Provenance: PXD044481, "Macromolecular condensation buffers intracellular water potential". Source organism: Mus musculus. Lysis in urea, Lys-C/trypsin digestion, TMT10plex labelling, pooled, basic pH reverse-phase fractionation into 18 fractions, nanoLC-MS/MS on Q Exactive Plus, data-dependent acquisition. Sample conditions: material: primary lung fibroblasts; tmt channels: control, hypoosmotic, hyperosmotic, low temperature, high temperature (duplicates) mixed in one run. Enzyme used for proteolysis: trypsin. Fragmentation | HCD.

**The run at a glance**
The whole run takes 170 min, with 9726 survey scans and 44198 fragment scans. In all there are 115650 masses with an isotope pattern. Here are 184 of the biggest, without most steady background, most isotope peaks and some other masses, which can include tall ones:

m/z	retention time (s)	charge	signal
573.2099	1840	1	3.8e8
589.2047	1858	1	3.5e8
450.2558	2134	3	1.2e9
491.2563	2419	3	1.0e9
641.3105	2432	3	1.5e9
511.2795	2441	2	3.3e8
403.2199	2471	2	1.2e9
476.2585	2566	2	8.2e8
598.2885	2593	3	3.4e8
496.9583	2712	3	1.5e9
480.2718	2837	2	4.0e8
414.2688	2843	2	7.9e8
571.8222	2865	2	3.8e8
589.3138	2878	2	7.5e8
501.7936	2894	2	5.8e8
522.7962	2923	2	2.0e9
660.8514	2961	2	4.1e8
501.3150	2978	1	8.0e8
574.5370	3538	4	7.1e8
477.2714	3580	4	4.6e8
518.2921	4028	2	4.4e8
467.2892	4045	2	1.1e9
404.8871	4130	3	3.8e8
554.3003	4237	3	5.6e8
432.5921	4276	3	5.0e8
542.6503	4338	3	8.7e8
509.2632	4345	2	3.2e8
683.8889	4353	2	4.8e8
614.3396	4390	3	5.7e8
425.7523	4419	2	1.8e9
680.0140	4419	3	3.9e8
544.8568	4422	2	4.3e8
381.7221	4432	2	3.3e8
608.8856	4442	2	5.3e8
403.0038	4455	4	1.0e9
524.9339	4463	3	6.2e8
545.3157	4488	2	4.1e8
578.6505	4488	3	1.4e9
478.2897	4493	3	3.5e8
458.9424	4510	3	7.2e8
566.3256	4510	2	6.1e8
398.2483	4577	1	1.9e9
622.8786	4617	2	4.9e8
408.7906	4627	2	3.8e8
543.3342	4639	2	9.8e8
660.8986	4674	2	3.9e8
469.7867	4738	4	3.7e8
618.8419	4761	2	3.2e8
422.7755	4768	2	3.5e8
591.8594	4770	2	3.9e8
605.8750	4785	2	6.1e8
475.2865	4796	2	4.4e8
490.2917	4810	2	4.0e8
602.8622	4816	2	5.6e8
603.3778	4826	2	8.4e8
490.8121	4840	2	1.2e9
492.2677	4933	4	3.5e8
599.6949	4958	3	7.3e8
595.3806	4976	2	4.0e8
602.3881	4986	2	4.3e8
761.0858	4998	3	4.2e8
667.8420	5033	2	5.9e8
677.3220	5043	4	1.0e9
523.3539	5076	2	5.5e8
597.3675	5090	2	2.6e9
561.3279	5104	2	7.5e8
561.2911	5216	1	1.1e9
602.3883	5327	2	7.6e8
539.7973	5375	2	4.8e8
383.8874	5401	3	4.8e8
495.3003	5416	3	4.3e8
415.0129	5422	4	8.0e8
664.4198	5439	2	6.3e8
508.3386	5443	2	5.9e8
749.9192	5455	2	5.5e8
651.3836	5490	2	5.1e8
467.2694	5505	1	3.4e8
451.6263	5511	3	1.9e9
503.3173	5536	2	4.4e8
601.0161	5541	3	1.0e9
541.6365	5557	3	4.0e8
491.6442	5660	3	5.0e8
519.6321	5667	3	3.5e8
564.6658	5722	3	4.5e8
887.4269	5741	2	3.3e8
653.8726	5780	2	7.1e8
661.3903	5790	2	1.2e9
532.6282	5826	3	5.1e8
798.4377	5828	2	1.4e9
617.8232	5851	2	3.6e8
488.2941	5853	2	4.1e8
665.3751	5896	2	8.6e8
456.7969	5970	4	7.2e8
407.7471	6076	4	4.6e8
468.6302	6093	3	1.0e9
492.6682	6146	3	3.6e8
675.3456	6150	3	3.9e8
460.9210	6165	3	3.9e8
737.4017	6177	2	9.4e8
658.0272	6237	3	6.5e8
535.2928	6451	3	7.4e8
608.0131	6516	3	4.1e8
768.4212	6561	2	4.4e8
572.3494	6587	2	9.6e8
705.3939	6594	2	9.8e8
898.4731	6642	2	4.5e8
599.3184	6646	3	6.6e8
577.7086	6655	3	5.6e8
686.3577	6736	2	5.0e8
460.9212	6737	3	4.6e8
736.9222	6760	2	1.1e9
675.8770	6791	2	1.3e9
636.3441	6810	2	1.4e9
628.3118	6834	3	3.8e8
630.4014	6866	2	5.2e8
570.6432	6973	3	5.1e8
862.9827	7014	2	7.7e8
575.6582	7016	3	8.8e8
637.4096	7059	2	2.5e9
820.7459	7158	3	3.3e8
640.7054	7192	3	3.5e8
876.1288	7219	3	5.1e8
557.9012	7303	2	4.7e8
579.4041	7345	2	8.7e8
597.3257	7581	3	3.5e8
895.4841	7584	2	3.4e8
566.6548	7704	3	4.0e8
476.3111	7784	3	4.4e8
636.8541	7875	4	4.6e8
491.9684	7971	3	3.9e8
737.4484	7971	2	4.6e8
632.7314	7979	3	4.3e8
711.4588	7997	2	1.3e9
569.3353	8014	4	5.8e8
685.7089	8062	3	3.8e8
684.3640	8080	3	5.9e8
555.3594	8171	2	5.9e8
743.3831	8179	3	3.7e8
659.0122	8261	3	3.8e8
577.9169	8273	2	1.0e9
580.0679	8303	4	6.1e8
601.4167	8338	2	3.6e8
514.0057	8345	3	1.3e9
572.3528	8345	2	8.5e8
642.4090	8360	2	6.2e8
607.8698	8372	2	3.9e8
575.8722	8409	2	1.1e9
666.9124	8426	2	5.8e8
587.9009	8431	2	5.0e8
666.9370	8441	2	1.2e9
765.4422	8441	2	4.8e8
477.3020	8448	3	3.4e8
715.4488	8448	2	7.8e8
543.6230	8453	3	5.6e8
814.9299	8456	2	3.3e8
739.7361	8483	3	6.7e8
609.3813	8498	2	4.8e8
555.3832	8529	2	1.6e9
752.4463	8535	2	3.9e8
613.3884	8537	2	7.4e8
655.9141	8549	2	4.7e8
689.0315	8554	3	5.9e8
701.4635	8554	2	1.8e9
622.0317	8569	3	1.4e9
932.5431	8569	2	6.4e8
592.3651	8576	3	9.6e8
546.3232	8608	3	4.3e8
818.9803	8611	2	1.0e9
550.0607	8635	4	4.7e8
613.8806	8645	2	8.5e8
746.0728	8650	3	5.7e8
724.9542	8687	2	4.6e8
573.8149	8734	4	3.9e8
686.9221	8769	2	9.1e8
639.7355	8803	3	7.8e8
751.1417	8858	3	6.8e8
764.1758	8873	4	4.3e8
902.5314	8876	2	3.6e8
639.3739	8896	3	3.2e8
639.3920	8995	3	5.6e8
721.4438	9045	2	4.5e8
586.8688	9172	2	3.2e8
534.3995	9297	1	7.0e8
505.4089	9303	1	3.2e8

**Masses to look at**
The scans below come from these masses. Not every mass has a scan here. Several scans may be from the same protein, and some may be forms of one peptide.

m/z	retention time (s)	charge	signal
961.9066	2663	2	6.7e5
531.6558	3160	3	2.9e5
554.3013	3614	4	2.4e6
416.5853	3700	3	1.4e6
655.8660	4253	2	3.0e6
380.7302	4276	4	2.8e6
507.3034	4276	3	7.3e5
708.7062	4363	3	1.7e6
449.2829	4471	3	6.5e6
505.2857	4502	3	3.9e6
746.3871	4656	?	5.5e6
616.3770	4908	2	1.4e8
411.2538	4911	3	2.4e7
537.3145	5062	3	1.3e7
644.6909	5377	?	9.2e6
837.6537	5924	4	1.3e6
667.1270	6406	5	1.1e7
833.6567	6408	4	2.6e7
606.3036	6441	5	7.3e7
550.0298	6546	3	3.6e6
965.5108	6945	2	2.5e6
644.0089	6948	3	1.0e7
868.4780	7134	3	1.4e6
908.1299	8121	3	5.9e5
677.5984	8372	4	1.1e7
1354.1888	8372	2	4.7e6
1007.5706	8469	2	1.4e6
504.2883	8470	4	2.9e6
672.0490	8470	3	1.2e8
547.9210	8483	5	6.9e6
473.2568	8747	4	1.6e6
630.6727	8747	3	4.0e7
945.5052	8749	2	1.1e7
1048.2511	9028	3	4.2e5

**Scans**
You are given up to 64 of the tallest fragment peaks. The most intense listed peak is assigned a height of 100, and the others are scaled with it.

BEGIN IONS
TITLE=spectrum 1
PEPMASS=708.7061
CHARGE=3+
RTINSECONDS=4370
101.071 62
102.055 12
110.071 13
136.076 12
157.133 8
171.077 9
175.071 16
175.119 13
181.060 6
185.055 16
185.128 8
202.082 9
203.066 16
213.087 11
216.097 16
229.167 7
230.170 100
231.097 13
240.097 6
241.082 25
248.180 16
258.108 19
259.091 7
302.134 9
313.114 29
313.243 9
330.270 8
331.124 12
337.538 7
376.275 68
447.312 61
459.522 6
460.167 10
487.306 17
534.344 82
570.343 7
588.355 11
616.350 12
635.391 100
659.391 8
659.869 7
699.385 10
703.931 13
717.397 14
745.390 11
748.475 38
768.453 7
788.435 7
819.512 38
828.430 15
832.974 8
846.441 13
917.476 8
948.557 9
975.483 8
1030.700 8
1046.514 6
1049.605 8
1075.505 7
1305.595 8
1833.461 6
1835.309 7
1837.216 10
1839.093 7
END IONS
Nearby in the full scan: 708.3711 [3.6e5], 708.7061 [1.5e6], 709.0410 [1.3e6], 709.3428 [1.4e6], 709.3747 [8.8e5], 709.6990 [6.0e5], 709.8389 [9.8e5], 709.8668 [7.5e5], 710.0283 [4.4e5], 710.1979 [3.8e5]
Leading candidate: DSQEEEK(+229.16)TEALTSAK(+229.16)
Certainty: 99%
From: Gelsolin (Gsn, P13020)
Peaks accounted for: {"376.275": "y1", "447.312": "y2", "534.344": "y3", "635.391": "y4", "748.475": "y5", "819.512": "y6", "948.557": "y7", "1049.605": "y8", "703.931": "y9^2+", "768.453": "y10^2+", "832.974": "y11^2+", "203.066": "b2", "331.124": "b3", "460.167": "b4", "1075.505": "b7", "1305.595": "b9", "185.055": "b2-H2O", "313.114": "b3-H2O", "175.071": "a2", "157.133": "int. AL-CO", "185.128": "int. AL", "213.087": "int. TE-H2O", "216.097": "int. SQ", "231.097": "int. TE", "240.097": "int. QE-H2O", "241.082": "int. EE-H2O", "258.108": "int. QE", "259.091": "int. EE", "302.134": "int. TEA", "487.306": "int. EK(+229.16)", "570.343": "int. EK(+229.16)T-H2O", "588.355": "int. EK(+229.16)T", "616.350": "int. EEK(+229.16)", "659.391": "int. K(+229.16)TEA", "717.397": "int. EEK(+229.16)T", "745.390": "int. EEEK(+229.16)", "101.071": "imm Q", "102.055": "imm E", "230.170": "cleaved tag"}

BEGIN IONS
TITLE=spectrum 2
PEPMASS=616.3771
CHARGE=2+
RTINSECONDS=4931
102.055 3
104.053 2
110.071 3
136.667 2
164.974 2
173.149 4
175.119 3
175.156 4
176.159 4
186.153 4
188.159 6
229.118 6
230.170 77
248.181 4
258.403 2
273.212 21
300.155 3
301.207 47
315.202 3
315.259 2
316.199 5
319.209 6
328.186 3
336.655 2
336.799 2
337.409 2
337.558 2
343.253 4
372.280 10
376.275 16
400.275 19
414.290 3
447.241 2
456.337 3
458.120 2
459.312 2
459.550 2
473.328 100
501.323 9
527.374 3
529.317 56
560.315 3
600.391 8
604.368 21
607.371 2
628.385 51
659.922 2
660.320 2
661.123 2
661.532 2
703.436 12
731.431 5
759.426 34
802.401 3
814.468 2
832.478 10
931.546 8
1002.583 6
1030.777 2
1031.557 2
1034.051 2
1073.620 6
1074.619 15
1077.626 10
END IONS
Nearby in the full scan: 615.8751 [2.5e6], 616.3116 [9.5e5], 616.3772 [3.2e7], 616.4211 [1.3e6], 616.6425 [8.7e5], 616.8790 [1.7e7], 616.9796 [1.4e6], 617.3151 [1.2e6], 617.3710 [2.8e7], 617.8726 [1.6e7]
Leading candidate: (+229.16)-AVEVMPK(+229.16)
Certainty: 99%
From: Gelsolin (Gsn, P13020)
Peaks accounted for: {"376.275": "y1", "473.328": "y2", "604.368": "y3", "703.436": "y4", "832.478": "y5", "931.546": "y6", "301.207": "b1", "400.275": "b2", "529.317": "b3", "628.385": "b4", "759.426": "b5", "814.468": "y5-H2O", "273.212": "a1", "372.280": "a2", "501.323": "a3", "600.391": "a4", "731.431": "a5", "607.371": "precursor-H2O^2+", "229.118": "int. VE", "328.186": "int. VEV", "102.055": "imm E", "104.053": "imm M", "230.170": "cleaved tag"}

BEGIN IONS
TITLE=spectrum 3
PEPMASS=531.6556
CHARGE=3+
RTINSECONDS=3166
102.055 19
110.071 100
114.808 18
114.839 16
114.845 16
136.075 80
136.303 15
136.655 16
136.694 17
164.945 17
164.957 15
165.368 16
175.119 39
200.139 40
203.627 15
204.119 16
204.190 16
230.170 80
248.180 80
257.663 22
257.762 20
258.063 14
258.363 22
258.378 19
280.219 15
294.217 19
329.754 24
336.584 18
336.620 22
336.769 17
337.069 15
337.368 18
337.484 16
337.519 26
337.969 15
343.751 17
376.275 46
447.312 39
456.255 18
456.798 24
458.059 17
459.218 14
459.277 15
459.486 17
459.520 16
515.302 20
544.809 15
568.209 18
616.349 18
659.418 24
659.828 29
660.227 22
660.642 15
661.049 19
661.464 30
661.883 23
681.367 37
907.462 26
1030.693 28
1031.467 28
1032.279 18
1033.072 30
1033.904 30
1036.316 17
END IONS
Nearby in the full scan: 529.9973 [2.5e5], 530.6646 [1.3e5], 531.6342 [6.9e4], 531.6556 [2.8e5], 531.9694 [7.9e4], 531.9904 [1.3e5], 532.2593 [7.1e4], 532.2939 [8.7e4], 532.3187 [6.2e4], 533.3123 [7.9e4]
Leading candidate: (+229.16)-K(+229.16)VPEPQPPSR
Certainty: 50%
From: Protein PRRC2B (Prrc2b, Q7TPM1), if the peptide is right
Peaks accounted for: {"175.119": "y1", "456.255": "y4", "681.367": "y6", "907.462": "y8", "294.217": "b1^2+", "343.751": "b2^2+", "456.798": "b4^2+", "102.055": "imm E", "230.170": "cleaved tag"}

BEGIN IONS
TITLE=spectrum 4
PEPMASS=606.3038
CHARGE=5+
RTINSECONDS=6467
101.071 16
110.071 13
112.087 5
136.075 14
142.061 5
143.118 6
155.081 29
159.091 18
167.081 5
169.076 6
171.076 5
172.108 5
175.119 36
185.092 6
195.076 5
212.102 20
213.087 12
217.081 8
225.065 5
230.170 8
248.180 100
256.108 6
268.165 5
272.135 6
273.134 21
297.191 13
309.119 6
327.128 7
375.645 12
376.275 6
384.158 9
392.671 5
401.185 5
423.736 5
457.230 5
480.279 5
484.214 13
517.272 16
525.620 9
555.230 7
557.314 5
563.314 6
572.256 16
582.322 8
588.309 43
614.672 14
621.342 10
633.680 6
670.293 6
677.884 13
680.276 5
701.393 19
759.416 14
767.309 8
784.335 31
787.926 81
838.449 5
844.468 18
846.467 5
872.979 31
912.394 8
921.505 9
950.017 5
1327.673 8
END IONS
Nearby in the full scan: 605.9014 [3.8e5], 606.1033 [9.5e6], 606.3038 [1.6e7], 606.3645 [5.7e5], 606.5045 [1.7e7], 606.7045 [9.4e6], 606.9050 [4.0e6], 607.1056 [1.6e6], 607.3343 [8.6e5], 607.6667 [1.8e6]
Leading candidate: (+229.16)-NWRDPDQTDGPGLGYLSSHIANVER picked at isotope +1
Certainty: 85%
From: Gelsolin (Gsn, P13020)
Peaks accounted for: {"175.119": "y1", "517.272": "y4", "588.309": "y5", "701.393": "y6", "838.449": "y7", "1327.673": "y12-H2O", "212.102": "int. GPG", "268.165": "int. PGL", "327.128": "int. DGPG", "484.214": "int. RDPD", "101.071": "imm Q", "110.071": "imm H", "112.087": "imm R-NH3", "136.075": "imm Y", "159.091": "imm W", "230.170": "cleaved tag"}

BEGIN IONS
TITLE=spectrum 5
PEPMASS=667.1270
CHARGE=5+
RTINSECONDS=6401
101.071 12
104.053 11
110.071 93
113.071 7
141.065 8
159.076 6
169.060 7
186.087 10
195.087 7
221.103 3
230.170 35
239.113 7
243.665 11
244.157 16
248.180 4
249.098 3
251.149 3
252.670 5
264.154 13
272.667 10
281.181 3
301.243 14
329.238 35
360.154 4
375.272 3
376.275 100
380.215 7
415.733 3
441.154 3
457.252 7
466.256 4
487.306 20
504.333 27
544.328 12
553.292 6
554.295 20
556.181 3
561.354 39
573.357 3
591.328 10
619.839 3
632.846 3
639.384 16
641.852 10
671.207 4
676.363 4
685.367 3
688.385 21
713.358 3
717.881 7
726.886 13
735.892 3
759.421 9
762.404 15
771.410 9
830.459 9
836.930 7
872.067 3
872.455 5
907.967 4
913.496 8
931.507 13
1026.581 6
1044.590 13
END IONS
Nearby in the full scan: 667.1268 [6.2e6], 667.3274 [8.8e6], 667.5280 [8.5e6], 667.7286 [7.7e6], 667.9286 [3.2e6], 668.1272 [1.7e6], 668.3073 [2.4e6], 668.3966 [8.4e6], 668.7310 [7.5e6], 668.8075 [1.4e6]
Leading candidate: (+229.16)-VPFDAATLHTSTAMAAQHGMDDDGTGQK(+229.16)
Certainty: 99%
From: Gelsolin (Gsn, P13020)
Peaks accounted for: {"376.275": "y1", "504.333": "y2", "252.670": "y2^2+", "561.354": "y3", "281.181": "y3^2+", "329.238": "b1", "573.357": "b3", "688.385": "b4", "759.421": "b5", "830.459": "b6", "931.507": "b7", "1044.590": "b8", "591.328": "b9^2+", "641.852": "b10^2+", "685.367": "b11^2+", "735.892": "b12^2+", "771.410": "b13^2+", "836.930": "b14^2+", "872.455": "b15^2+", "907.967": "b16^2+", "487.306": "y2-NH3", "244.157": "y2-NH3^2+", "544.328": "y3-NH3", "272.667": "y3-NH3^2+", "913.496": "b7-H2O", "1026.581": "b8-H2O", "632.846": "b10-H2O^2+", "676.363": "b11-H2O^2+", "726.886": "b12-H2O^2+", "762.404": "b13-H2O^2+", "301.243": "a1", "141.065": "int. GT-H2O", "159.076": "int. GT", "186.087": "int. GQ", "195.087": "int. HG", "221.103": "int. HT-H2O", "239.113": "int. HT", "251.149": "int. LH", "360.154": "int. PFD", "441.154": "int. HGMD", "101.071": "imm Q", "104.053": "imm M", "110.071": "imm H", "230.170": "cleaved tag"}

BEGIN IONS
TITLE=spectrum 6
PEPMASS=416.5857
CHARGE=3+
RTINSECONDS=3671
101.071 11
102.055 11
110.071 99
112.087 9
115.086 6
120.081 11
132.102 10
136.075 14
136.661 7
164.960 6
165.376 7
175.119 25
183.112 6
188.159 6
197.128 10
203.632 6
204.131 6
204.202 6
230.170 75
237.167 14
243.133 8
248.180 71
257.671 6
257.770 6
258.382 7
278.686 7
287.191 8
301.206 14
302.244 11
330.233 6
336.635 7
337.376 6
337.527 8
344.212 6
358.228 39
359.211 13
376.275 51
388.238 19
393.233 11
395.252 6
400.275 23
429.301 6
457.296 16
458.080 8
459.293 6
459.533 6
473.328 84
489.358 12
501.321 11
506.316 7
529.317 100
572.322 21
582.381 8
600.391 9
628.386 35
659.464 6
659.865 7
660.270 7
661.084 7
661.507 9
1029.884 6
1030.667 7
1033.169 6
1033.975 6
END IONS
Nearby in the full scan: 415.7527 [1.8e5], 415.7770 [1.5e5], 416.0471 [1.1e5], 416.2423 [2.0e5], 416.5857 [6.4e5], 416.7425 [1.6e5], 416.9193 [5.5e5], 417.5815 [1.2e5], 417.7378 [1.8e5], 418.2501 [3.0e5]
Relative to scan 2, this peptide measures about 16.00 Da heavier. The peaks in common include that scan's b1, b2, b3, b4, y1 and y2.
Leading candidate: (+229.16)-AVEVM(+15.99)PK(+229.16)
Certainty: 99%
From: Gelsolin (Gsn, P13020)
Peaks accounted for: {"376.275": "y1", "473.328": "y2", "237.167": "y2^2+", "301.206": "b1", "400.275": "b2", "529.317": "b3", "628.386": "b4", "501.321": "a3", "600.391": "a4", "395.252": "precursor-CH4SO^3+", "102.055": "imm E", "230.170": "cleaved tag"}

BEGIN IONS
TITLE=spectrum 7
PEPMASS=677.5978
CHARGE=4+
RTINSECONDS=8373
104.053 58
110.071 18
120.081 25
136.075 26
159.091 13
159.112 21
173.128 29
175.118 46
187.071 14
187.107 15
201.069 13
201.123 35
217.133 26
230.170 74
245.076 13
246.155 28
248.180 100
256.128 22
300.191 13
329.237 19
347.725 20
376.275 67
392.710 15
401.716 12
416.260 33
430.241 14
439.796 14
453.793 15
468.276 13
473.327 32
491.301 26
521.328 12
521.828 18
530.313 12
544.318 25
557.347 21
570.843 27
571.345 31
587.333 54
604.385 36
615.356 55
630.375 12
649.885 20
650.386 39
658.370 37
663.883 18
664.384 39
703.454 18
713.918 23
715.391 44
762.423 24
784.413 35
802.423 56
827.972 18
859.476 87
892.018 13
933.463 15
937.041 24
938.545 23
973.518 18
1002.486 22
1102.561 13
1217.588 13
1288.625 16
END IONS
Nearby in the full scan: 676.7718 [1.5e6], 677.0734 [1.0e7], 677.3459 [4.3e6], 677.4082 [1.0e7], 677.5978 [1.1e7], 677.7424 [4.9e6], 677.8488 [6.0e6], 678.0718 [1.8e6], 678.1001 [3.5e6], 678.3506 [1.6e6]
Leading candidate: (+229.16)-VSNGAGSMSVSLVADENPFAQGALR picked at isotope +1
Certainty: 99%
From: Gelsolin (Gsn, P13020)
Peaks accounted for: {"175.118": "y1", "416.260": "y4", "544.318": "y5", "615.356": "y6", "762.423": "y7", "859.476": "y8", "430.241": "y8^2+", "973.518": "y9", "1102.561": "y10", "1217.588": "y11", "1288.625": "y12", "329.237": "b1", "530.313": "b3", "587.333": "b4", "658.370": "b5", "715.391": "b6", "802.423": "b7", "933.463": "b8", "784.413": "b7-H2O", "1002.486": "b9-H2O", "630.375": "a5", "159.112": "int. SV-CO", "173.128": "int. SL-CO", "187.071": "int. AD", "187.107": "int. SV", "201.123": "int. SL", "245.076": "int. DE", "300.191": "int. VSL", "104.053": "imm M", "120.081": "imm F", "230.170": "cleaved tag"}

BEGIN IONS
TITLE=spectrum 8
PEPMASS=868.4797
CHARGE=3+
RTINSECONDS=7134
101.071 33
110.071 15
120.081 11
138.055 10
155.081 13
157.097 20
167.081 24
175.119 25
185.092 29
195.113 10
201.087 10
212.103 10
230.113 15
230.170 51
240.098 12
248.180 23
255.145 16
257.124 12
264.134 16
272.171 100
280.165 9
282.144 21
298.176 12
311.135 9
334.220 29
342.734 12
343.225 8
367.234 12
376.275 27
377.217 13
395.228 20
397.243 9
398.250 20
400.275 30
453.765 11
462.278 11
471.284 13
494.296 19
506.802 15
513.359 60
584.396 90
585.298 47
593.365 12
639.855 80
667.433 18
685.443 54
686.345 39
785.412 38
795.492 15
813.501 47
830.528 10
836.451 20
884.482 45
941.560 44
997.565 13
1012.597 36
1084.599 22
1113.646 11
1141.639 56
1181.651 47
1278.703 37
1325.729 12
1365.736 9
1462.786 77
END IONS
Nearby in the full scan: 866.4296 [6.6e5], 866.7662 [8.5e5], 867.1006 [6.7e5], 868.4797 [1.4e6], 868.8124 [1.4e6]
Leading candidate: (+229.16)-GLLATQQAEPSPPSIVVTPSEPR
Certainty: 99%
From: Striated muscle-specific serine/threonine-protein kinase (Speg, Q62407)
Peaks accounted for: {"175.119": "y1", "272.171": "y2", "585.298": "y5", "686.345": "y6", "785.412": "y7", "884.482": "y8", "997.565": "y9", "1084.599": "y10", "1181.651": "y11", "1278.703": "y12", "639.855": "y12^2+", "1365.736": "y13", "1462.786": "y14", "400.275": "b2", "513.359": "b3", "584.396": "b4", "685.443": "b5", "813.501": "b6", "941.560": "b7", "1012.597": "b8", "1141.639": "b9", "1325.729": "b11", "255.145": "y2-NH3", "667.433": "b5-H2O", "795.492": "b6-H2O", "1113.646": "a9", "157.097": "int. PS-CO", "167.081": "int. PS-H2O", "185.092": "int. PS", "195.113": "int. PP", "201.087": "int. AE", "212.103": "int. TQ-H2O", "230.113": "int. TQ", "257.124": "int. QQ", "264.134": "int. PSP-H2O", "280.165": "int. PSI-H2O", "282.144": "int. PSP", "298.176": "int. PSI", "395.228": "int. PPSI", "397.243": "int. PSIV", "494.296": "int. PPSIV", "593.365": "int. PPSIVV", "101.071": "imm Q", "230.170": "cleaved tag"}

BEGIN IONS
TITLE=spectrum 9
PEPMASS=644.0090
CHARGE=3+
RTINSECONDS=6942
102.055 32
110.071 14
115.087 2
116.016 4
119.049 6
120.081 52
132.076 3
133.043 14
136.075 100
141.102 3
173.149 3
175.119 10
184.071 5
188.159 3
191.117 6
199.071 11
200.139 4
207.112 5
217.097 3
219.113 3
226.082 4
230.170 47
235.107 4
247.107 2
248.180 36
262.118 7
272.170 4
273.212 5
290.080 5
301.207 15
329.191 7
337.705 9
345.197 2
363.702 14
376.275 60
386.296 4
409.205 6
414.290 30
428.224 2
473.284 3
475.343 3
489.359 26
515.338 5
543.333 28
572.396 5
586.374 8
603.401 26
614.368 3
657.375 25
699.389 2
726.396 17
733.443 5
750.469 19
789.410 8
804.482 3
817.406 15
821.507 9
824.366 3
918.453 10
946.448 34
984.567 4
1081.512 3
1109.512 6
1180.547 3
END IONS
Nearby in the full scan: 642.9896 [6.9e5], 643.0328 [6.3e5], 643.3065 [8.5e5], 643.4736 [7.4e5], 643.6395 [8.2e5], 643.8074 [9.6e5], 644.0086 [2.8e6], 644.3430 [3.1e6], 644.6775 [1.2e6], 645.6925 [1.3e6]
Leading candidate: (+229.16)-AIENC(+57.02)EYAFNLK(+229.16)
Certainty: 99%
From: Mothers against decapentaplegic homolog 2 (Smad2, Q62432)
Peaks accounted for: {"376.275": "y1", "489.359": "y2", "603.401": "y3", "750.469": "y4", "821.507": "y5", "984.567": "y6", "301.207": "b1", "414.290": "b2", "543.333": "b3", "657.375": "b4", "817.406": "b5", "946.448": "b6", "1109.512": "b7", "1180.547": "b8", "586.374": "y3-NH3", "733.443": "y4-NH3", "804.482": "y5-NH3", "273.212": "a1", "386.296": "a2", "515.338": "a3", "789.410": "a5", "918.453": "a6", "1081.512": "a7", "191.117": "int. AF-CO", "207.112": "int. YA-CO", "219.113": "int. AF", "235.107": "int. YA", "262.118": "int. FN", "290.080": "int. C(+57.02)E", "102.055": "imm E", "120.081": "imm F", "133.043": "imm C(cam)", "136.075": "imm Y", "230.170": "cleaved tag"}

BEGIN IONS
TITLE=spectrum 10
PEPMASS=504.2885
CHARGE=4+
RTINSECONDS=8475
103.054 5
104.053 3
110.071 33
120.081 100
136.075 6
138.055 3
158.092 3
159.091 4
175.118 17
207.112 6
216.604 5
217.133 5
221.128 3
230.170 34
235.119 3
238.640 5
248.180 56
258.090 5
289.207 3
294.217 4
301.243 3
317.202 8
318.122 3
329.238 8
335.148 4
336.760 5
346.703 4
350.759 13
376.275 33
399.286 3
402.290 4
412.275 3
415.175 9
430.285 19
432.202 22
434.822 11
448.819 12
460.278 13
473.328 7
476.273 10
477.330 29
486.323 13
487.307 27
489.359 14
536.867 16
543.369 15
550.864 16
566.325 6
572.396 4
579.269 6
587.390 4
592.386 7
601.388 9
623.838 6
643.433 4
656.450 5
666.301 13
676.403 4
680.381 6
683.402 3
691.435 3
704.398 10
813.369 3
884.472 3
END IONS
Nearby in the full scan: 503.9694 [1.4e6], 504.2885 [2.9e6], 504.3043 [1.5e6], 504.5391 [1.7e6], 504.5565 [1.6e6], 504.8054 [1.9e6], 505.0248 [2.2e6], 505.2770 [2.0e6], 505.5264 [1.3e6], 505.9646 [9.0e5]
Leading candidate: (+229.16)-K(+229.16)LPVGFTFSFPC(+57.02)R
Certainty: 99%
From: Hexokinase-1 (Hk1, P17710)
Peaks accounted for: {"175.118": "y1", "335.148": "y2", "432.202": "y3", "216.604": "y3^2+", "579.269": "y4", "666.301": "y5", "813.369": "y6", "294.217": "b1^2+", "350.759": "b2^2+", "399.286": "b3^2+", "448.819": "b4^2+", "477.330": "b5^2+", "550.864": "b6^2+", "601.388": "b7^2+", "158.092": "y1-NH3", "318.122": "y2-NH3", "415.175": "y3-NH3", "592.386": "b7-H2O^2+", "120.081": "imm F", "230.170": "cleaved tag"}

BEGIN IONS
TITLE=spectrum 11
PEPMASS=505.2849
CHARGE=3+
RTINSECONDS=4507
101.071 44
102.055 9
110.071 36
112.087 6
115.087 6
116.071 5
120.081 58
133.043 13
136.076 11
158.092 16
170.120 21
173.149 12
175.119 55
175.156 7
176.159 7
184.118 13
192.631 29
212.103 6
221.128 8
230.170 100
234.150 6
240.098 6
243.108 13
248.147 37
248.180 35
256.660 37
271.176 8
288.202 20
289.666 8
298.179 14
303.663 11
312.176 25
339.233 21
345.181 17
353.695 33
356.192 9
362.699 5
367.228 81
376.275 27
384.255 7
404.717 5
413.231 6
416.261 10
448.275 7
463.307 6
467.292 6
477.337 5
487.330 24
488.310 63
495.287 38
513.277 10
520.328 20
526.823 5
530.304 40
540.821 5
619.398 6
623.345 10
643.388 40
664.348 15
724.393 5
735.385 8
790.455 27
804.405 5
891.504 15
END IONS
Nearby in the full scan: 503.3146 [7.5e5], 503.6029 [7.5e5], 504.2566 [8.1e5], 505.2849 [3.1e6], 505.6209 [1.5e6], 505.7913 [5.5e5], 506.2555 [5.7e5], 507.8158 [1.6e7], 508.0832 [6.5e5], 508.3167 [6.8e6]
Leading candidate: (+229.16)-HQQTFLNQLR
Certainty: 99%
From: Ubiquitin carboxyl-terminal hydrolase 25 (Usp25, P57080)
Peaks accounted for: {"175.119": "y1", "288.202": "y2", "416.261": "y3", "530.304": "y4", "643.388": "y5", "790.455": "y6", "891.504": "y7", "367.228": "b1", "184.118": "b1^2+", "495.287": "b2", "248.147": "b2^2+", "623.345": "b3", "312.176": "b3^2+", "724.393": "b4", "362.699": "b4^2+", "158.092": "y1-NH3", "271.176": "y2-NH3", "513.277": "y4-NH3", "303.663": "b3-NH3^2+", "353.695": "b4-H2O^2+", "339.233": "a1", "467.292": "a2", "243.108": "int. NQ", "356.192": "int. LNQ", "101.071": "imm Q", "110.071": "imm H", "112.087": "imm R-NH3", "120.081": "imm F", "230.170": "cleaved tag"}

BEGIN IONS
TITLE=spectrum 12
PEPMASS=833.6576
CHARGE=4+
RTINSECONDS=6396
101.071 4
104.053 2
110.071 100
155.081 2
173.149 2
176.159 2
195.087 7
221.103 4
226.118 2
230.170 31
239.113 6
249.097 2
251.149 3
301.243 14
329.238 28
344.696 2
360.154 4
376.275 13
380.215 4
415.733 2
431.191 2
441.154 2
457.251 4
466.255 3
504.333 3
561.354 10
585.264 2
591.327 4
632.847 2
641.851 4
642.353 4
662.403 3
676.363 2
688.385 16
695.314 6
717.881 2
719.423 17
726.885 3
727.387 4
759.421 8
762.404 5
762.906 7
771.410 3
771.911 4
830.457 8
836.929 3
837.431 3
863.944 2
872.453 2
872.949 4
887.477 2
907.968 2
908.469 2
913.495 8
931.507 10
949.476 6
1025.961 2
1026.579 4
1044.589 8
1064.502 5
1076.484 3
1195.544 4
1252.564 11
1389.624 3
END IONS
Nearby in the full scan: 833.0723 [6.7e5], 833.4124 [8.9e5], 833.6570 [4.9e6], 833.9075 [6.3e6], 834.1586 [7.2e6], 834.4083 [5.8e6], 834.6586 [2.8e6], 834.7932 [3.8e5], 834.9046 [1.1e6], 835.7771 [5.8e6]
Same neutral mass as scan 5, in a different charge state and at about the same time. Recurring here: that scan's b10^2+, b13^2+, b14^2+, b15^2+, b16^2+, y1, y2 and y3.
Leading candidate: (+229.16)-VPFDAATLHTSTAMAAQHGMDDDGTGQK(+229.16)
Certainty: 99%
From: Gelsolin (Gsn, P13020)
Peaks accounted for: {"376.275": "y1", "504.333": "y2", "561.354": "y3", "662.403": "y4", "719.423": "y5", "949.476": "y7", "1064.502": "y8", "1195.544": "y9", "1252.564": "y10", "1389.624": "y11", "695.314": "y11^2+", "329.238": "b1", "688.385": "b4", "759.421": "b5", "830.457": "b6", "931.507": "b7", "1044.589": "b8", "591.327": "b9^2+", "641.851": "b10^2+", "771.410": "b13^2+", "836.929": "b14^2+", "872.453": "b15^2+", "907.968": "b16^2+", "913.495": "b7-H2O", "1026.579": "b8-H2O", "632.847": "b10-H2O^2+", "676.363": "b11-H2O^2+", "726.885": "b12-H2O^2+", "762.404": "b13-H2O^2+", "301.243": "a1", "195.087": "int. HG", "221.103": "int. HT-H2O", "239.113": "int. HT", "251.149": "int. LH", "360.154": "int. PFD", "431.191": "int. PFDA", "441.154": "int. HGMD", "101.071": "imm Q", "104.053": "imm M", "110.071": "imm H", "230.170": "cleaved tag", "642.353": "b10^2+ 13C", "727.387": "b12-H2O^2+ 13C", "762.906": "b13-H2O^2+ 13C", "771.911": "b13^2+ 13C", "837.431": "b14^2+ 13C", "872.949": "b15^2+ 13C", "908.469": "b16^2+ 13C"}

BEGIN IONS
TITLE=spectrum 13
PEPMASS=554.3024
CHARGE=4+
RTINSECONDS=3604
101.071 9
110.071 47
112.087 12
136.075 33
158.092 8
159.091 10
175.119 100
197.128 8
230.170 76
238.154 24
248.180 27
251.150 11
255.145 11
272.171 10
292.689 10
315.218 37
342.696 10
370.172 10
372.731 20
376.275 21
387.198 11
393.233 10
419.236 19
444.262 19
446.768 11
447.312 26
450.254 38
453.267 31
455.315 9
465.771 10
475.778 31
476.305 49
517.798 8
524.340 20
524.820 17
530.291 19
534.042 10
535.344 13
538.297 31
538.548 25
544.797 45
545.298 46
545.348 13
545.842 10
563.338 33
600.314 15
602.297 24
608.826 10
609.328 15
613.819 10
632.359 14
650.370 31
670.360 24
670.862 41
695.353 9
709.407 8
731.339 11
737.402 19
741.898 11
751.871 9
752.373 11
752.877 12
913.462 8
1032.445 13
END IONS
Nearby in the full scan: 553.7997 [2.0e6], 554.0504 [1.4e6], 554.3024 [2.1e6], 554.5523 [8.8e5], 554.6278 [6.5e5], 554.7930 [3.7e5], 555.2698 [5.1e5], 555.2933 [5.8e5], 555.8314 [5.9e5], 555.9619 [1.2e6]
Leading candidate: (+229.16)-YGISSM(+15.99)IQSQEK(+229.16)PDR picked at isotope +1
Certainty: 90%
From: Aspartate--tRNA ligase, cytoplasmic (Dars1, Q922B2)
Peaks accounted for: {"175.119": "y1", "387.198": "y3", "372.731": "y4^2+", "544.797": "y7^2+", "608.826": "y8^2+", "393.233": "b1", "450.254": "b2", "563.338": "b3", "650.370": "b4", "737.402": "b5", "158.092": "y1-NH3", "370.172": "y3-NH3", "600.314": "y8-NH3^2+", "632.359": "b4-H2O", "535.344": "a3", "709.407": "a5", "101.071": "imm Q", "112.087": "imm R-NH3", "136.075": "imm Y", "230.170": "cleaved tag", "545.298": "y7^2+ 13C", "609.328": "y8^2+ 13C"}

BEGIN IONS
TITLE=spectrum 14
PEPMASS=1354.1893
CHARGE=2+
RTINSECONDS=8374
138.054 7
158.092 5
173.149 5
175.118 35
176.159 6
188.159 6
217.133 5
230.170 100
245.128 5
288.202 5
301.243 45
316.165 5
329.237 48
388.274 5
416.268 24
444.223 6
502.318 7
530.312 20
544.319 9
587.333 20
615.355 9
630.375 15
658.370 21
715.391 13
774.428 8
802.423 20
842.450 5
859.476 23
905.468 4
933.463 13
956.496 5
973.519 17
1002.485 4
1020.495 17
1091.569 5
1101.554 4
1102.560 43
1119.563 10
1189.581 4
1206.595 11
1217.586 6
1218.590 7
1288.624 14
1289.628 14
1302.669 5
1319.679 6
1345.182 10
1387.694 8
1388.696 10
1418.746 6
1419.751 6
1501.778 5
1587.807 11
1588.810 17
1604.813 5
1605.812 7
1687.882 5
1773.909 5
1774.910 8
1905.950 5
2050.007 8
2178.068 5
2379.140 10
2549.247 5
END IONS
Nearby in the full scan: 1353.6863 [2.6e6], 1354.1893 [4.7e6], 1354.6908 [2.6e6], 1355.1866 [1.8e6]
Leading candidate: (+229.16)-VSNGAGSMSVSLVADENPFAQGALR picked at isotope +1
Certainty: 99%
From: Gelsolin (Gsn, P13020)
Peaks accounted for: {"175.118": "y1", "288.202": "y2", "544.319": "y5", "615.355": "y6", "859.476": "y8", "973.519": "y9", "1102.560": "y10", "1217.586": "y11", "1288.624": "y12", "1387.694": "y13", "1587.807": "y15", "1773.909": "y17", "1189.581": "y24^2+", "329.237": "b1", "416.268": "b2", "530.312": "b3", "587.333": "b4", "658.370": "b5", "715.391": "b6", "802.423": "b7", "933.463": "b8", "1020.495": "b9", "1119.563": "b10", "1206.595": "b11", "1319.679": "b12", "1418.746": "b13", "1604.813": "b15", "158.092": "y1-NH3", "842.450": "y8-NH3", "956.496": "y9-NH3", "1002.485": "b9-H2O", "1101.554": "b10-H2O", "301.243": "a1", "388.274": "a2", "502.318": "a3", "630.375": "a5", "774.428": "a7", "905.468": "a8", "1091.569": "a10", "1345.182": "precursor-NH3^2+", "217.133": "int. PF-CO", "245.128": "int. PF", "316.165": "int. PFA", "444.223": "int. PFAQ", "230.170": "cleaved tag", "1218.590": "y11 13C", "1289.628": "y12 13C", "1388.696": "y13 13C", "1419.751": "b13 13C", "1588.810": "y15 13C", "1605.812": "b15 13C", "1774.910": "y17 13C"}

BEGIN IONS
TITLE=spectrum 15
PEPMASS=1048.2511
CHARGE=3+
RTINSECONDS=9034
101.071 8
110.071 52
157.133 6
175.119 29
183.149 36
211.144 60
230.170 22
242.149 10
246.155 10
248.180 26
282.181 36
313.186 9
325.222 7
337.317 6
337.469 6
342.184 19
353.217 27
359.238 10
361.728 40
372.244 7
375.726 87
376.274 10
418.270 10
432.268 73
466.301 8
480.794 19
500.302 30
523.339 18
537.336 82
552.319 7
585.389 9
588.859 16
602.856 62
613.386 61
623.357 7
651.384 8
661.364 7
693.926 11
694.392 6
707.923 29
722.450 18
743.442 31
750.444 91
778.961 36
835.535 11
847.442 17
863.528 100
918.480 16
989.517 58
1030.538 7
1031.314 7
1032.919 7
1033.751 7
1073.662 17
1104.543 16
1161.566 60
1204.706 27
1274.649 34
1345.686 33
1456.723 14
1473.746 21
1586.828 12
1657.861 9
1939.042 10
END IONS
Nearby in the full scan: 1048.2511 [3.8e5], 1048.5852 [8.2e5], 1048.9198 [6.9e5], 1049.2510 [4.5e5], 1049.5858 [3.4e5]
Leading candidate: (+229.16)-AAQLHLPLMPLAALQALGDAASC(+57.02)QLLAR
Certainty: 99%
From: 40-kDa huntingtin-associated protein (F8a1, Q00558)
Peaks accounted for: {"175.119": "y1", "246.155": "y2", "359.238": "y3", "847.442": "y7", "918.480": "y8", "989.517": "y9", "1104.543": "y10", "1161.566": "y11", "1274.649": "y12", "1345.686": "y13", "1473.746": "y14", "1586.828": "y15", "1657.861": "y16", "1939.042": "y19", "372.244": "b2", "500.302": "b3", "613.386": "b4", "750.444": "b5", "375.726": "b5^2+", "863.528": "b6", "432.268": "b6^2+", "480.794": "b7^2+", "1073.662": "b8", "537.336": "b8^2+", "1204.706": "b9", "602.856": "b9^2+", "651.384": "b10^2+", "707.923": "b11^2+", "743.442": "b12^2+", "778.961": "b13^2+", "1456.723": "y14-NH3", "585.389": "a4", "722.450": "a5", "835.535": "a6", "183.149": "int. LP-CO", "211.144": "int. LP", "242.149": "int. QL", "282.181": "int. PLA", "313.186": "int. AQL", "342.184": "int. PLM", "353.217": "int. PLAA", "466.301": "int. PLAAL", "552.319": "int. PLMPL", "623.357": "int. PLMPLA", "101.071": "imm Q", "110.071": "imm H", "230.170": "cleaved tag"}

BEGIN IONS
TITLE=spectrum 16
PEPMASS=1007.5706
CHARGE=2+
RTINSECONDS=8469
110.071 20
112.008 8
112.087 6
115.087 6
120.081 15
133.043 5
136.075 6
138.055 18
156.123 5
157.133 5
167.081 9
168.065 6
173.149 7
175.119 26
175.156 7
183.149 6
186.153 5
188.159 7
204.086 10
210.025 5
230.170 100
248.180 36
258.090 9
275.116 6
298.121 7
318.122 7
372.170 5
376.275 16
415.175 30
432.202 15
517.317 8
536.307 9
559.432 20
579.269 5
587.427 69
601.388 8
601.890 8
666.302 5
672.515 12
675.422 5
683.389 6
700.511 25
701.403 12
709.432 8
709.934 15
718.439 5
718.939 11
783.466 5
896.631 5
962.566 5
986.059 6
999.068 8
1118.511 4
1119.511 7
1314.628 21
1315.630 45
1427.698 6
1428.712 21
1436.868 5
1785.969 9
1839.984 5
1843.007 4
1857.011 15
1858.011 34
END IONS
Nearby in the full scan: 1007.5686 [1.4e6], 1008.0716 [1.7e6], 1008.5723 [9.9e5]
The same neutral mass as scan 10, at another charge and at about the same time. Recurring here: scan 10's b7^2+, y1, y3, y4 and y5.
Leading candidate: (+229.16)-K(+229.16)LPVGFTFSFPC(+57.02)R
Certainty: 99%
From: Hexokinase-1 (Hk1, P17710)
Peaks accounted for: {"175.119": "y1", "432.202": "y3", "579.269": "y4", "666.302": "y5", "1118.511": "y9", "1314.628": "y11", "1427.698": "y12", "587.427": "b1", "700.511": "b2", "896.631": "b4", "601.388": "b7^2+", "718.439": "b9^2+", "318.122": "y2-NH3", "415.175": "y3-NH3", "709.432": "b9-H2O^2+", "783.466": "b10-NH3^2+", "559.432": "a1", "672.515": "a2", "112.087": "imm R-NH3", "120.081": "imm F", "133.043": "imm C(cam)", "230.170": "cleaved tag", "601.890": "b7^2+ 13C"}

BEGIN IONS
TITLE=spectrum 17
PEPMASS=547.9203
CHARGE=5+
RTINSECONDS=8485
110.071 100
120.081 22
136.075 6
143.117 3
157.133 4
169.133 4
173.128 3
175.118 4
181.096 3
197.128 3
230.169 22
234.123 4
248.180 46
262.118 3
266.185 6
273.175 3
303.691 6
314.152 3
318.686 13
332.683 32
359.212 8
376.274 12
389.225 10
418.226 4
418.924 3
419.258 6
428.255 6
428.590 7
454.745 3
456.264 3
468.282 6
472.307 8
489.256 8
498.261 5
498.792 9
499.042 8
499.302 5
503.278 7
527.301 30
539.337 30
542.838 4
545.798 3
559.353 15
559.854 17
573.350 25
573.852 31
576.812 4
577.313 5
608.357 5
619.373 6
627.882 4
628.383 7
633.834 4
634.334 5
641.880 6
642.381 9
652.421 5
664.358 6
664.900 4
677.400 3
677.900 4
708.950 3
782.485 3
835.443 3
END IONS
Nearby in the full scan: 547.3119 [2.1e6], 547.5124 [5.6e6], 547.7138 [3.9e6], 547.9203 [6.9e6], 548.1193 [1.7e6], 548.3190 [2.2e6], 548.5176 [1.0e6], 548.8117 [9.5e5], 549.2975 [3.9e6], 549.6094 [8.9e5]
Leading candidate: (+229.16)-EPAHLMSLFGGK(+229.16)PM(+15.99)IIYK(+229.16)
Certainty: 90%
From: Gelsolin (Gsn, P13020)
Peaks accounted for: {"376.274": "y1", "539.337": "y2", "652.421": "y3", "359.212": "b1", "456.264": "b2", "527.301": "b3", "664.358": "b4", "332.683": "b4^2+", "389.225": "b5^2+", "454.745": "b6^2+", "498.261": "b7^2+", "489.256": "b7-H2O^2+", "545.798": "b8-H2O^2+", "499.302": "a3", "262.118": "int. FGG", "472.307": "int. GGK(+229.16)", "619.373": "int. FGGK(+229.16)", "110.071": "imm H", "120.081": "imm F", "136.075": "imm Y", "230.169": "cleaved tag"}

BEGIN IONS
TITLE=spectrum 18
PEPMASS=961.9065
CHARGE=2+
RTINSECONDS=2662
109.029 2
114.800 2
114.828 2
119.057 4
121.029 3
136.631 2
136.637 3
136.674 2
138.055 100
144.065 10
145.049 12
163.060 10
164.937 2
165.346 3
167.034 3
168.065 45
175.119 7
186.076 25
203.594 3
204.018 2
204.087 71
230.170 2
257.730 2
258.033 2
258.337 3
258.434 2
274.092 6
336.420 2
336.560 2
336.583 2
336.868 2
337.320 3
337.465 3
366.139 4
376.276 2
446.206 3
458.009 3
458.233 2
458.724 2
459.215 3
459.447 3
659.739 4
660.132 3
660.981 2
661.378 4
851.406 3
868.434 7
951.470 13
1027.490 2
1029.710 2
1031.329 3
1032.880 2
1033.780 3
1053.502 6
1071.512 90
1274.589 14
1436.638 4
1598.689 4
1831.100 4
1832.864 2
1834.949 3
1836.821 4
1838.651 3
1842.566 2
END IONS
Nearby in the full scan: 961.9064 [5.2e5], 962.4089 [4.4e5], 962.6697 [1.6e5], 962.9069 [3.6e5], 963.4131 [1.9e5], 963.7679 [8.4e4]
Leading candidate: not identified

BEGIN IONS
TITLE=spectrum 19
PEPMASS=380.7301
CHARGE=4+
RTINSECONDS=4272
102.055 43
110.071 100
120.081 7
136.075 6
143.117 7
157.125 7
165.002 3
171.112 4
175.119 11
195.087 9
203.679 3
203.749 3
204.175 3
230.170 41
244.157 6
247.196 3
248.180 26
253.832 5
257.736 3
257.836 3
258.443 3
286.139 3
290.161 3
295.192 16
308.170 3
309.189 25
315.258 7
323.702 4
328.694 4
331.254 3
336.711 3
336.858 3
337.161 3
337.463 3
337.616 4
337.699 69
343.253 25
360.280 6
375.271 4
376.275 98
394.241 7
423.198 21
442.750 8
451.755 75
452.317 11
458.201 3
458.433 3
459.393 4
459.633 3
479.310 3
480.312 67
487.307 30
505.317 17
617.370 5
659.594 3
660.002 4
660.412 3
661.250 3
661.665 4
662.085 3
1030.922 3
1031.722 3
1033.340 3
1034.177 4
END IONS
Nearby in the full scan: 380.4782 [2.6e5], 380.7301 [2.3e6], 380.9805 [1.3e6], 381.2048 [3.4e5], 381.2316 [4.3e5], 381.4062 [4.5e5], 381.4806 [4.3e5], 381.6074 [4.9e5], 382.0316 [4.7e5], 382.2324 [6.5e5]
Leading candidate: (+229.16)-LHHGIDLEK(+229.16)
Certainty: 99%
From: Aspartate--tRNA ligase, cytoplasmic (Dars1, Q922B2)
Peaks accounted for: {"376.275": "y1", "505.317": "y2", "343.253": "b1", "480.312": "b2", "617.370": "b3", "309.189": "b3^2+", "337.699": "b4^2+", "394.241": "b5^2+", "451.755": "b6^2+", "487.307": "y2-H2O", "244.157": "y2-H2O^2+", "328.694": "b4-H2O^2+", "442.750": "b6-H2O^2+", "315.258": "a1", "452.317": "a2", "143.117": "int. GI-CO", "171.112": "int. GI", "195.087": "int. HG", "286.139": "int. GID", "308.170": "int. HGI", "423.198": "int. HGID", "102.055": "imm E", "110.071": "imm H", "230.170": "cleaved tag"}

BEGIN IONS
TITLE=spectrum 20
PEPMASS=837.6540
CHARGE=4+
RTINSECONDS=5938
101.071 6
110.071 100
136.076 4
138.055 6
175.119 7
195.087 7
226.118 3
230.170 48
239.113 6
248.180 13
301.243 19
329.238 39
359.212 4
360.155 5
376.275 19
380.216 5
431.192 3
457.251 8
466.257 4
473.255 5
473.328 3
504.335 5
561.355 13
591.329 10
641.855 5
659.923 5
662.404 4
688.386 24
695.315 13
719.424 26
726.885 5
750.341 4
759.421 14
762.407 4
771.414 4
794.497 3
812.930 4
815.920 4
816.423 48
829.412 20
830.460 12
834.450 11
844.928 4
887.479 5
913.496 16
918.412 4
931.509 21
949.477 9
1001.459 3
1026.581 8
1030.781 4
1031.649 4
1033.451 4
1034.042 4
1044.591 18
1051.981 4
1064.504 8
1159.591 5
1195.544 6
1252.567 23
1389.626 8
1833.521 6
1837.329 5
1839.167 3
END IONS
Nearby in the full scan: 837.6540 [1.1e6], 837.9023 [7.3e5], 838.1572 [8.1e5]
Relative to scan 12, this peptide measures about 15.99 Da heavier. The peaks in common include scan 12's y4, y5, y7, y8, y9, y10, y11 and y11^2+. Moved by the same mass, divided by the ion's charge: that scan's b14^2+ to 844.928.
Leading candidate: (+229.16)-VPFDAATLHTSTAM(+15.99)AAQHGMDDDGTGQK(+229.16)
Certainty: 99%
From: Gelsolin (Gsn, P13020)
Peaks accounted for: {"376.275": "y1", "504.335": "y2", "561.355": "y3", "662.404": "y4", "719.424": "y5", "834.450": "y6", "949.477": "y7", "1064.504": "y8", "1195.544": "y9", "1252.567": "y10", "1389.626": "y11", "695.315": "y11^2+", "1033.451": "y18^2+", "329.238": "b1", "688.386": "b4", "759.421": "b5", "830.460": "b6", "931.509": "b7", "1044.591": "b8", "591.329": "b9^2+", "641.855": "b10^2+", "771.414": "b13^2+", "844.928": "b14^2+", "750.341": "y12-H2O^2+", "1001.459": "y18-CH4SO^2+", "913.496": "b7-H2O", "1026.581": "b8-H2O", "726.885": "b12-H2O^2+", "762.407": "b13-H2O^2+", "301.243": "a1", "195.087": "int. HG", "239.113": "int. HT", "360.155": "int. PFD", "431.192": "int. PFDA", "101.071": "imm Q", "110.071": "imm H", "230.170": "cleaved tag"}

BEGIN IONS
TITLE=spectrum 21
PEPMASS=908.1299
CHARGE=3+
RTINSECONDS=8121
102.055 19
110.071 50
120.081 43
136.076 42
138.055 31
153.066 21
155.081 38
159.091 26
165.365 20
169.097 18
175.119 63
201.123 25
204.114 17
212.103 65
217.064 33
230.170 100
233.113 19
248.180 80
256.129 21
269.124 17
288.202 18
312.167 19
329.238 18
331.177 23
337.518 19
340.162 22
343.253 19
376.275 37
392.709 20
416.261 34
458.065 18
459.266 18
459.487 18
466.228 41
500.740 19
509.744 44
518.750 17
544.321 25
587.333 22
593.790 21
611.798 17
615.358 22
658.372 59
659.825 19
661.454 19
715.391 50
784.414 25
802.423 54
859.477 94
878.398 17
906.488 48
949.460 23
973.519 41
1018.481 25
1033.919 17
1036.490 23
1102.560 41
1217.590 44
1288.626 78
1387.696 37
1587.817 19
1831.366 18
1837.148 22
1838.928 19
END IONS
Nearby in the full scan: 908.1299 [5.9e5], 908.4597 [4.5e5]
Leading candidate: (+229.16)-VSNGAGSM(+15.99)SVSLVADENPFAQGALR
Certainty: 99%
From: Gelsolin (Gsn, P13020)
Peaks accounted for: {"175.119": "y1", "288.202": "y2", "416.261": "y4", "544.321": "y5", "615.358": "y6", "859.477": "y8", "973.519": "y9", "1102.560": "y10", "1217.590": "y11", "1288.626": "y12", "1387.696": "y13", "1587.817": "y15", "329.238": "b1", "587.333": "b4", "658.372": "b5", "715.391": "b6", "802.423": "b7", "949.460": "b8", "1036.490": "b9", "784.414": "b7-H2O", "1018.481": "b9-H2O", "201.123": "int. SL", "212.103": "int. NP", "102.055": "imm E", "120.081": "imm F", "230.170": "cleaved tag"}

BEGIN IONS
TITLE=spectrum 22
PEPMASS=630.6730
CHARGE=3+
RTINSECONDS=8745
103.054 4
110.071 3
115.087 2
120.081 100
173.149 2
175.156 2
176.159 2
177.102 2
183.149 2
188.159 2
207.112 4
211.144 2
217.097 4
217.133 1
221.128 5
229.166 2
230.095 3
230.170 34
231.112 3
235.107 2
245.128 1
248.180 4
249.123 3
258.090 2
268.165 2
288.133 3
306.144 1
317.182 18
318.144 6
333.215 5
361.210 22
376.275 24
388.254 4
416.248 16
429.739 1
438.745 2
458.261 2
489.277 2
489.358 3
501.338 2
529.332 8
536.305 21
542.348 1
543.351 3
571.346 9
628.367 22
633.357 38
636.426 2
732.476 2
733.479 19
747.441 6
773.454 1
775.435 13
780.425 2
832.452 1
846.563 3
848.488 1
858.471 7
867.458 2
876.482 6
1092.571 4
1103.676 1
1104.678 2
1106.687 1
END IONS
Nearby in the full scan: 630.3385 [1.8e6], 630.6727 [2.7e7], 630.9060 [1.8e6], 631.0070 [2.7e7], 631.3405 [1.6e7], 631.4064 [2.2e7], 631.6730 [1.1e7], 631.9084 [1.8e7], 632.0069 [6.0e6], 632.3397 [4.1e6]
Leading candidate: (+229.16)-MPLGFTFSFPC(+57.02)K(+229.16)
Certainty: 99%
From: Hexokinase-1 (Hk1, P17710)
Peaks accounted for: {"376.275": "y1", "536.305": "y2", "633.357": "y3", "317.182": "y3^2+", "780.425": "y4", "867.458": "y5", "361.210": "b1", "458.261": "b2", "571.346": "b3", "628.367": "b4", "775.435": "b5", "876.482": "b6", "858.471": "b6-H2O", "1092.571": "b8-H2O", "333.215": "a1", "543.351": "a3", "747.441": "a5", "848.488": "a6", "183.149": "int. PL-CO", "207.112": "int. FS-CO", "211.144": "int. PL", "217.097": "int. FS-H2O", "217.133": "int. FP-CO", "221.128": "int. FT-CO", "230.095": "int. PC(+57.02)-CO", "231.112": "int. FT-H2O", "235.107": "int. FS", "245.128": "int. FP", "249.123": "int. FT", "258.090": "int. PC(+57.02)", "268.165": "int. PLG", "288.133": "int. GFT-H2O", "306.144": "int. GFT", "120.081": "imm F", "230.170": "cleaved tag"}

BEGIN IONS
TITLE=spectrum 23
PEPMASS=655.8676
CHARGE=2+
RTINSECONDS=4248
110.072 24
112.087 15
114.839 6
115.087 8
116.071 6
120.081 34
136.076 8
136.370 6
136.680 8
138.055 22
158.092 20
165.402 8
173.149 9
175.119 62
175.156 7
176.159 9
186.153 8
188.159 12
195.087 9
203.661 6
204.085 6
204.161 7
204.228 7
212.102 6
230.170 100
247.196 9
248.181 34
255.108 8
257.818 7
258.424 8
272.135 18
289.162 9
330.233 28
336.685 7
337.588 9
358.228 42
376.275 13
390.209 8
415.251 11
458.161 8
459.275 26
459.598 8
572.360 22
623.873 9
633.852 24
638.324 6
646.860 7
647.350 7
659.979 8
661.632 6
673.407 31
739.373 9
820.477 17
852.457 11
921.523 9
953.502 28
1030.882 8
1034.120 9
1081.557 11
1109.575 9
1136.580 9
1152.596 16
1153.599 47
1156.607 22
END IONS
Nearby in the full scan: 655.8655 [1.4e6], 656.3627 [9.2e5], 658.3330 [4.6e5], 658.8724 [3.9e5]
Leading candidate: (+229.16)-QTLTFTTNR
Certainty: 99%
From: Striated muscle-specific serine/threonine-protein kinase (Speg, Q62407)
Peaks accounted for: {"175.119": "y1", "289.162": "y2", "390.209": "y3", "638.324": "y5", "739.373": "y6", "852.457": "y7", "953.502": "y8", "358.228": "b1", "459.275": "b2", "572.360": "b3", "673.407": "b4", "820.477": "b5", "921.523": "b6", "158.092": "y1-NH3", "272.135": "y2-NH3", "330.233": "a1", "646.860": "precursor-H2O^2+", "647.350": "precursor-NH3^2+", "112.087": "imm R-NH3", "120.081": "imm F", "230.170": "cleaved tag"}

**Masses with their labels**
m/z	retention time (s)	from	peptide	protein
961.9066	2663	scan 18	unlabelled	-
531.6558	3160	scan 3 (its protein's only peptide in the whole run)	(+229.16)-K(+229.16)VPEPQPPSR (uncertain)	Prrc2b, if the peptide is right (rests on one peptide)
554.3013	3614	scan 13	(+229.16)-YGISSM(+15.99)IQSQEK(+229.16)PDR picked at isotope +1	Dars1
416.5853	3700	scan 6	(+229.16)-AVEVM(+15.99)PK(+229.16)	Gsn
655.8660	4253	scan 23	(+229.16)-QTLTFTTNR	Speg
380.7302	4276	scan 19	(+229.16)-LHHGIDLEK(+229.16)	Dars1
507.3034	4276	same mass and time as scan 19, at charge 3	(+229.16)-LHHGIDLEK(+229.16)	Dars1
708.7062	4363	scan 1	DSQEEEK(+229.16)TEALTSAK(+229.16)	Gsn
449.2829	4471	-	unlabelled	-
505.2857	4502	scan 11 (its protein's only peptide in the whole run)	(+229.16)-HQQTFLNQLR	Usp25 (rests on one peptide)
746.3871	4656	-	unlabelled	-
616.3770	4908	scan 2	(+229.16)-AVEVMPK(+229.16)	Gsn
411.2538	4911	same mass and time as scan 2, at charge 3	(+229.16)-AVEVMPK(+229.16)	Gsn
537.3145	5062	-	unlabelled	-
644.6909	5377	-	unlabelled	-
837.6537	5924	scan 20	(+229.16)-VPFDAATLHTSTAM(+15.99)AAQHGMDDDGTGQK(+229.16)	Gsn
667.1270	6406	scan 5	(+229.16)-VPFDAATLHTSTAMAAQHGMDDDGTGQK(+229.16)	Gsn
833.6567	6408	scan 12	(+229.16)-VPFDAATLHTSTAMAAQHGMDDDGTGQK(+229.16)	Gsn
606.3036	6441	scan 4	(+229.16)-NWRDPDQTDGPGLGYLSSHIANVER picked at isotope +1	Gsn
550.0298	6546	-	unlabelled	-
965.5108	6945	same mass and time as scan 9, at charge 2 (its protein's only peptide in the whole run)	(+229.16)-AIENC(+57.02)EYAFNLK(+229.16)	Smad2 (rests on one peptide)
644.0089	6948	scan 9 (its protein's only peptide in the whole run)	(+229.16)-AIENC(+57.02)EYAFNLK(+229.16)	Smad2 (rests on one peptide)
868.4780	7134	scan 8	(+229.16)-GLLATQQAEPSPPSIVVTPSEPR	Speg
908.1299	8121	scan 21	(+229.16)-VSNGAGSM(+15.99)SVSLVADENPFAQGALR	Gsn
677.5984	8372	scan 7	(+229.16)-VSNGAGSMSVSLVADENPFAQGALR picked at isotope +1	Gsn
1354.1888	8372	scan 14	(+229.16)-VSNGAGSMSVSLVADENPFAQGALR picked at isotope +1	Gsn
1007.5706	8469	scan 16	(+229.16)-K(+229.16)LPVGFTFSFPC(+57.02)R	Hk1
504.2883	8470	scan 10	(+229.16)-K(+229.16)LPVGFTFSFPC(+57.02)R	Hk1
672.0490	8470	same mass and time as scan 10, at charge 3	(+229.16)-K(+229.16)LPVGFTFSFPC(+57.02)R	Hk1
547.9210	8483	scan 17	(+229.16)-EPAHLMSLFGGK(+229.16)PM(+15.99)IIYK(+229.16)	Gsn
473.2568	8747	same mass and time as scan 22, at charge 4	(+229.16)-MPLGFTFSFPC(+57.02)K(+229.16)	Hk1
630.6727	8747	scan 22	(+229.16)-MPLGFTFSFPC(+57.02)K(+229.16)	Hk1
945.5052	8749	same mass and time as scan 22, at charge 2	(+229.16)-MPLGFTFSFPC(+57.02)K(+229.16)	Hk1
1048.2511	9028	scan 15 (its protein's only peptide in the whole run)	(+229.16)-AAQLHLPLMPLAALQALGDAASC(+57.02)QLLAR	F8a1 (rests on one peptide)

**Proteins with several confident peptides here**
- Scans 1, 2, 4, 5, 6, 7, 12, 14, 17, 20 and 21: 6 peptides of Gelsolin (Gsn, P13020). These scans cover residues 301-325, 393-445, 529-546, 576-582 and 712-726 of its 780 residues.
- Scans 8 and 23: 2 peptides of Striated muscle-specific serine/threonine-protein kinase (Speg, Q62407). These scans cover residues 2854-2876 and 3224-3232 of its 3262 residues.
- Scans 10, 16 and 22: 2 peptides of Hexokinase-1 (Hk1, P17710). These scans cover residues 203-215 and 652-663 of its 974 residues.
- Scans 13 and 19: 2 peptides of Aspartate--tRNA ligase, cytoplasmic (Dars1, Q922B2). These scans cover residues 29-43 and 443-451 of its 501 residues.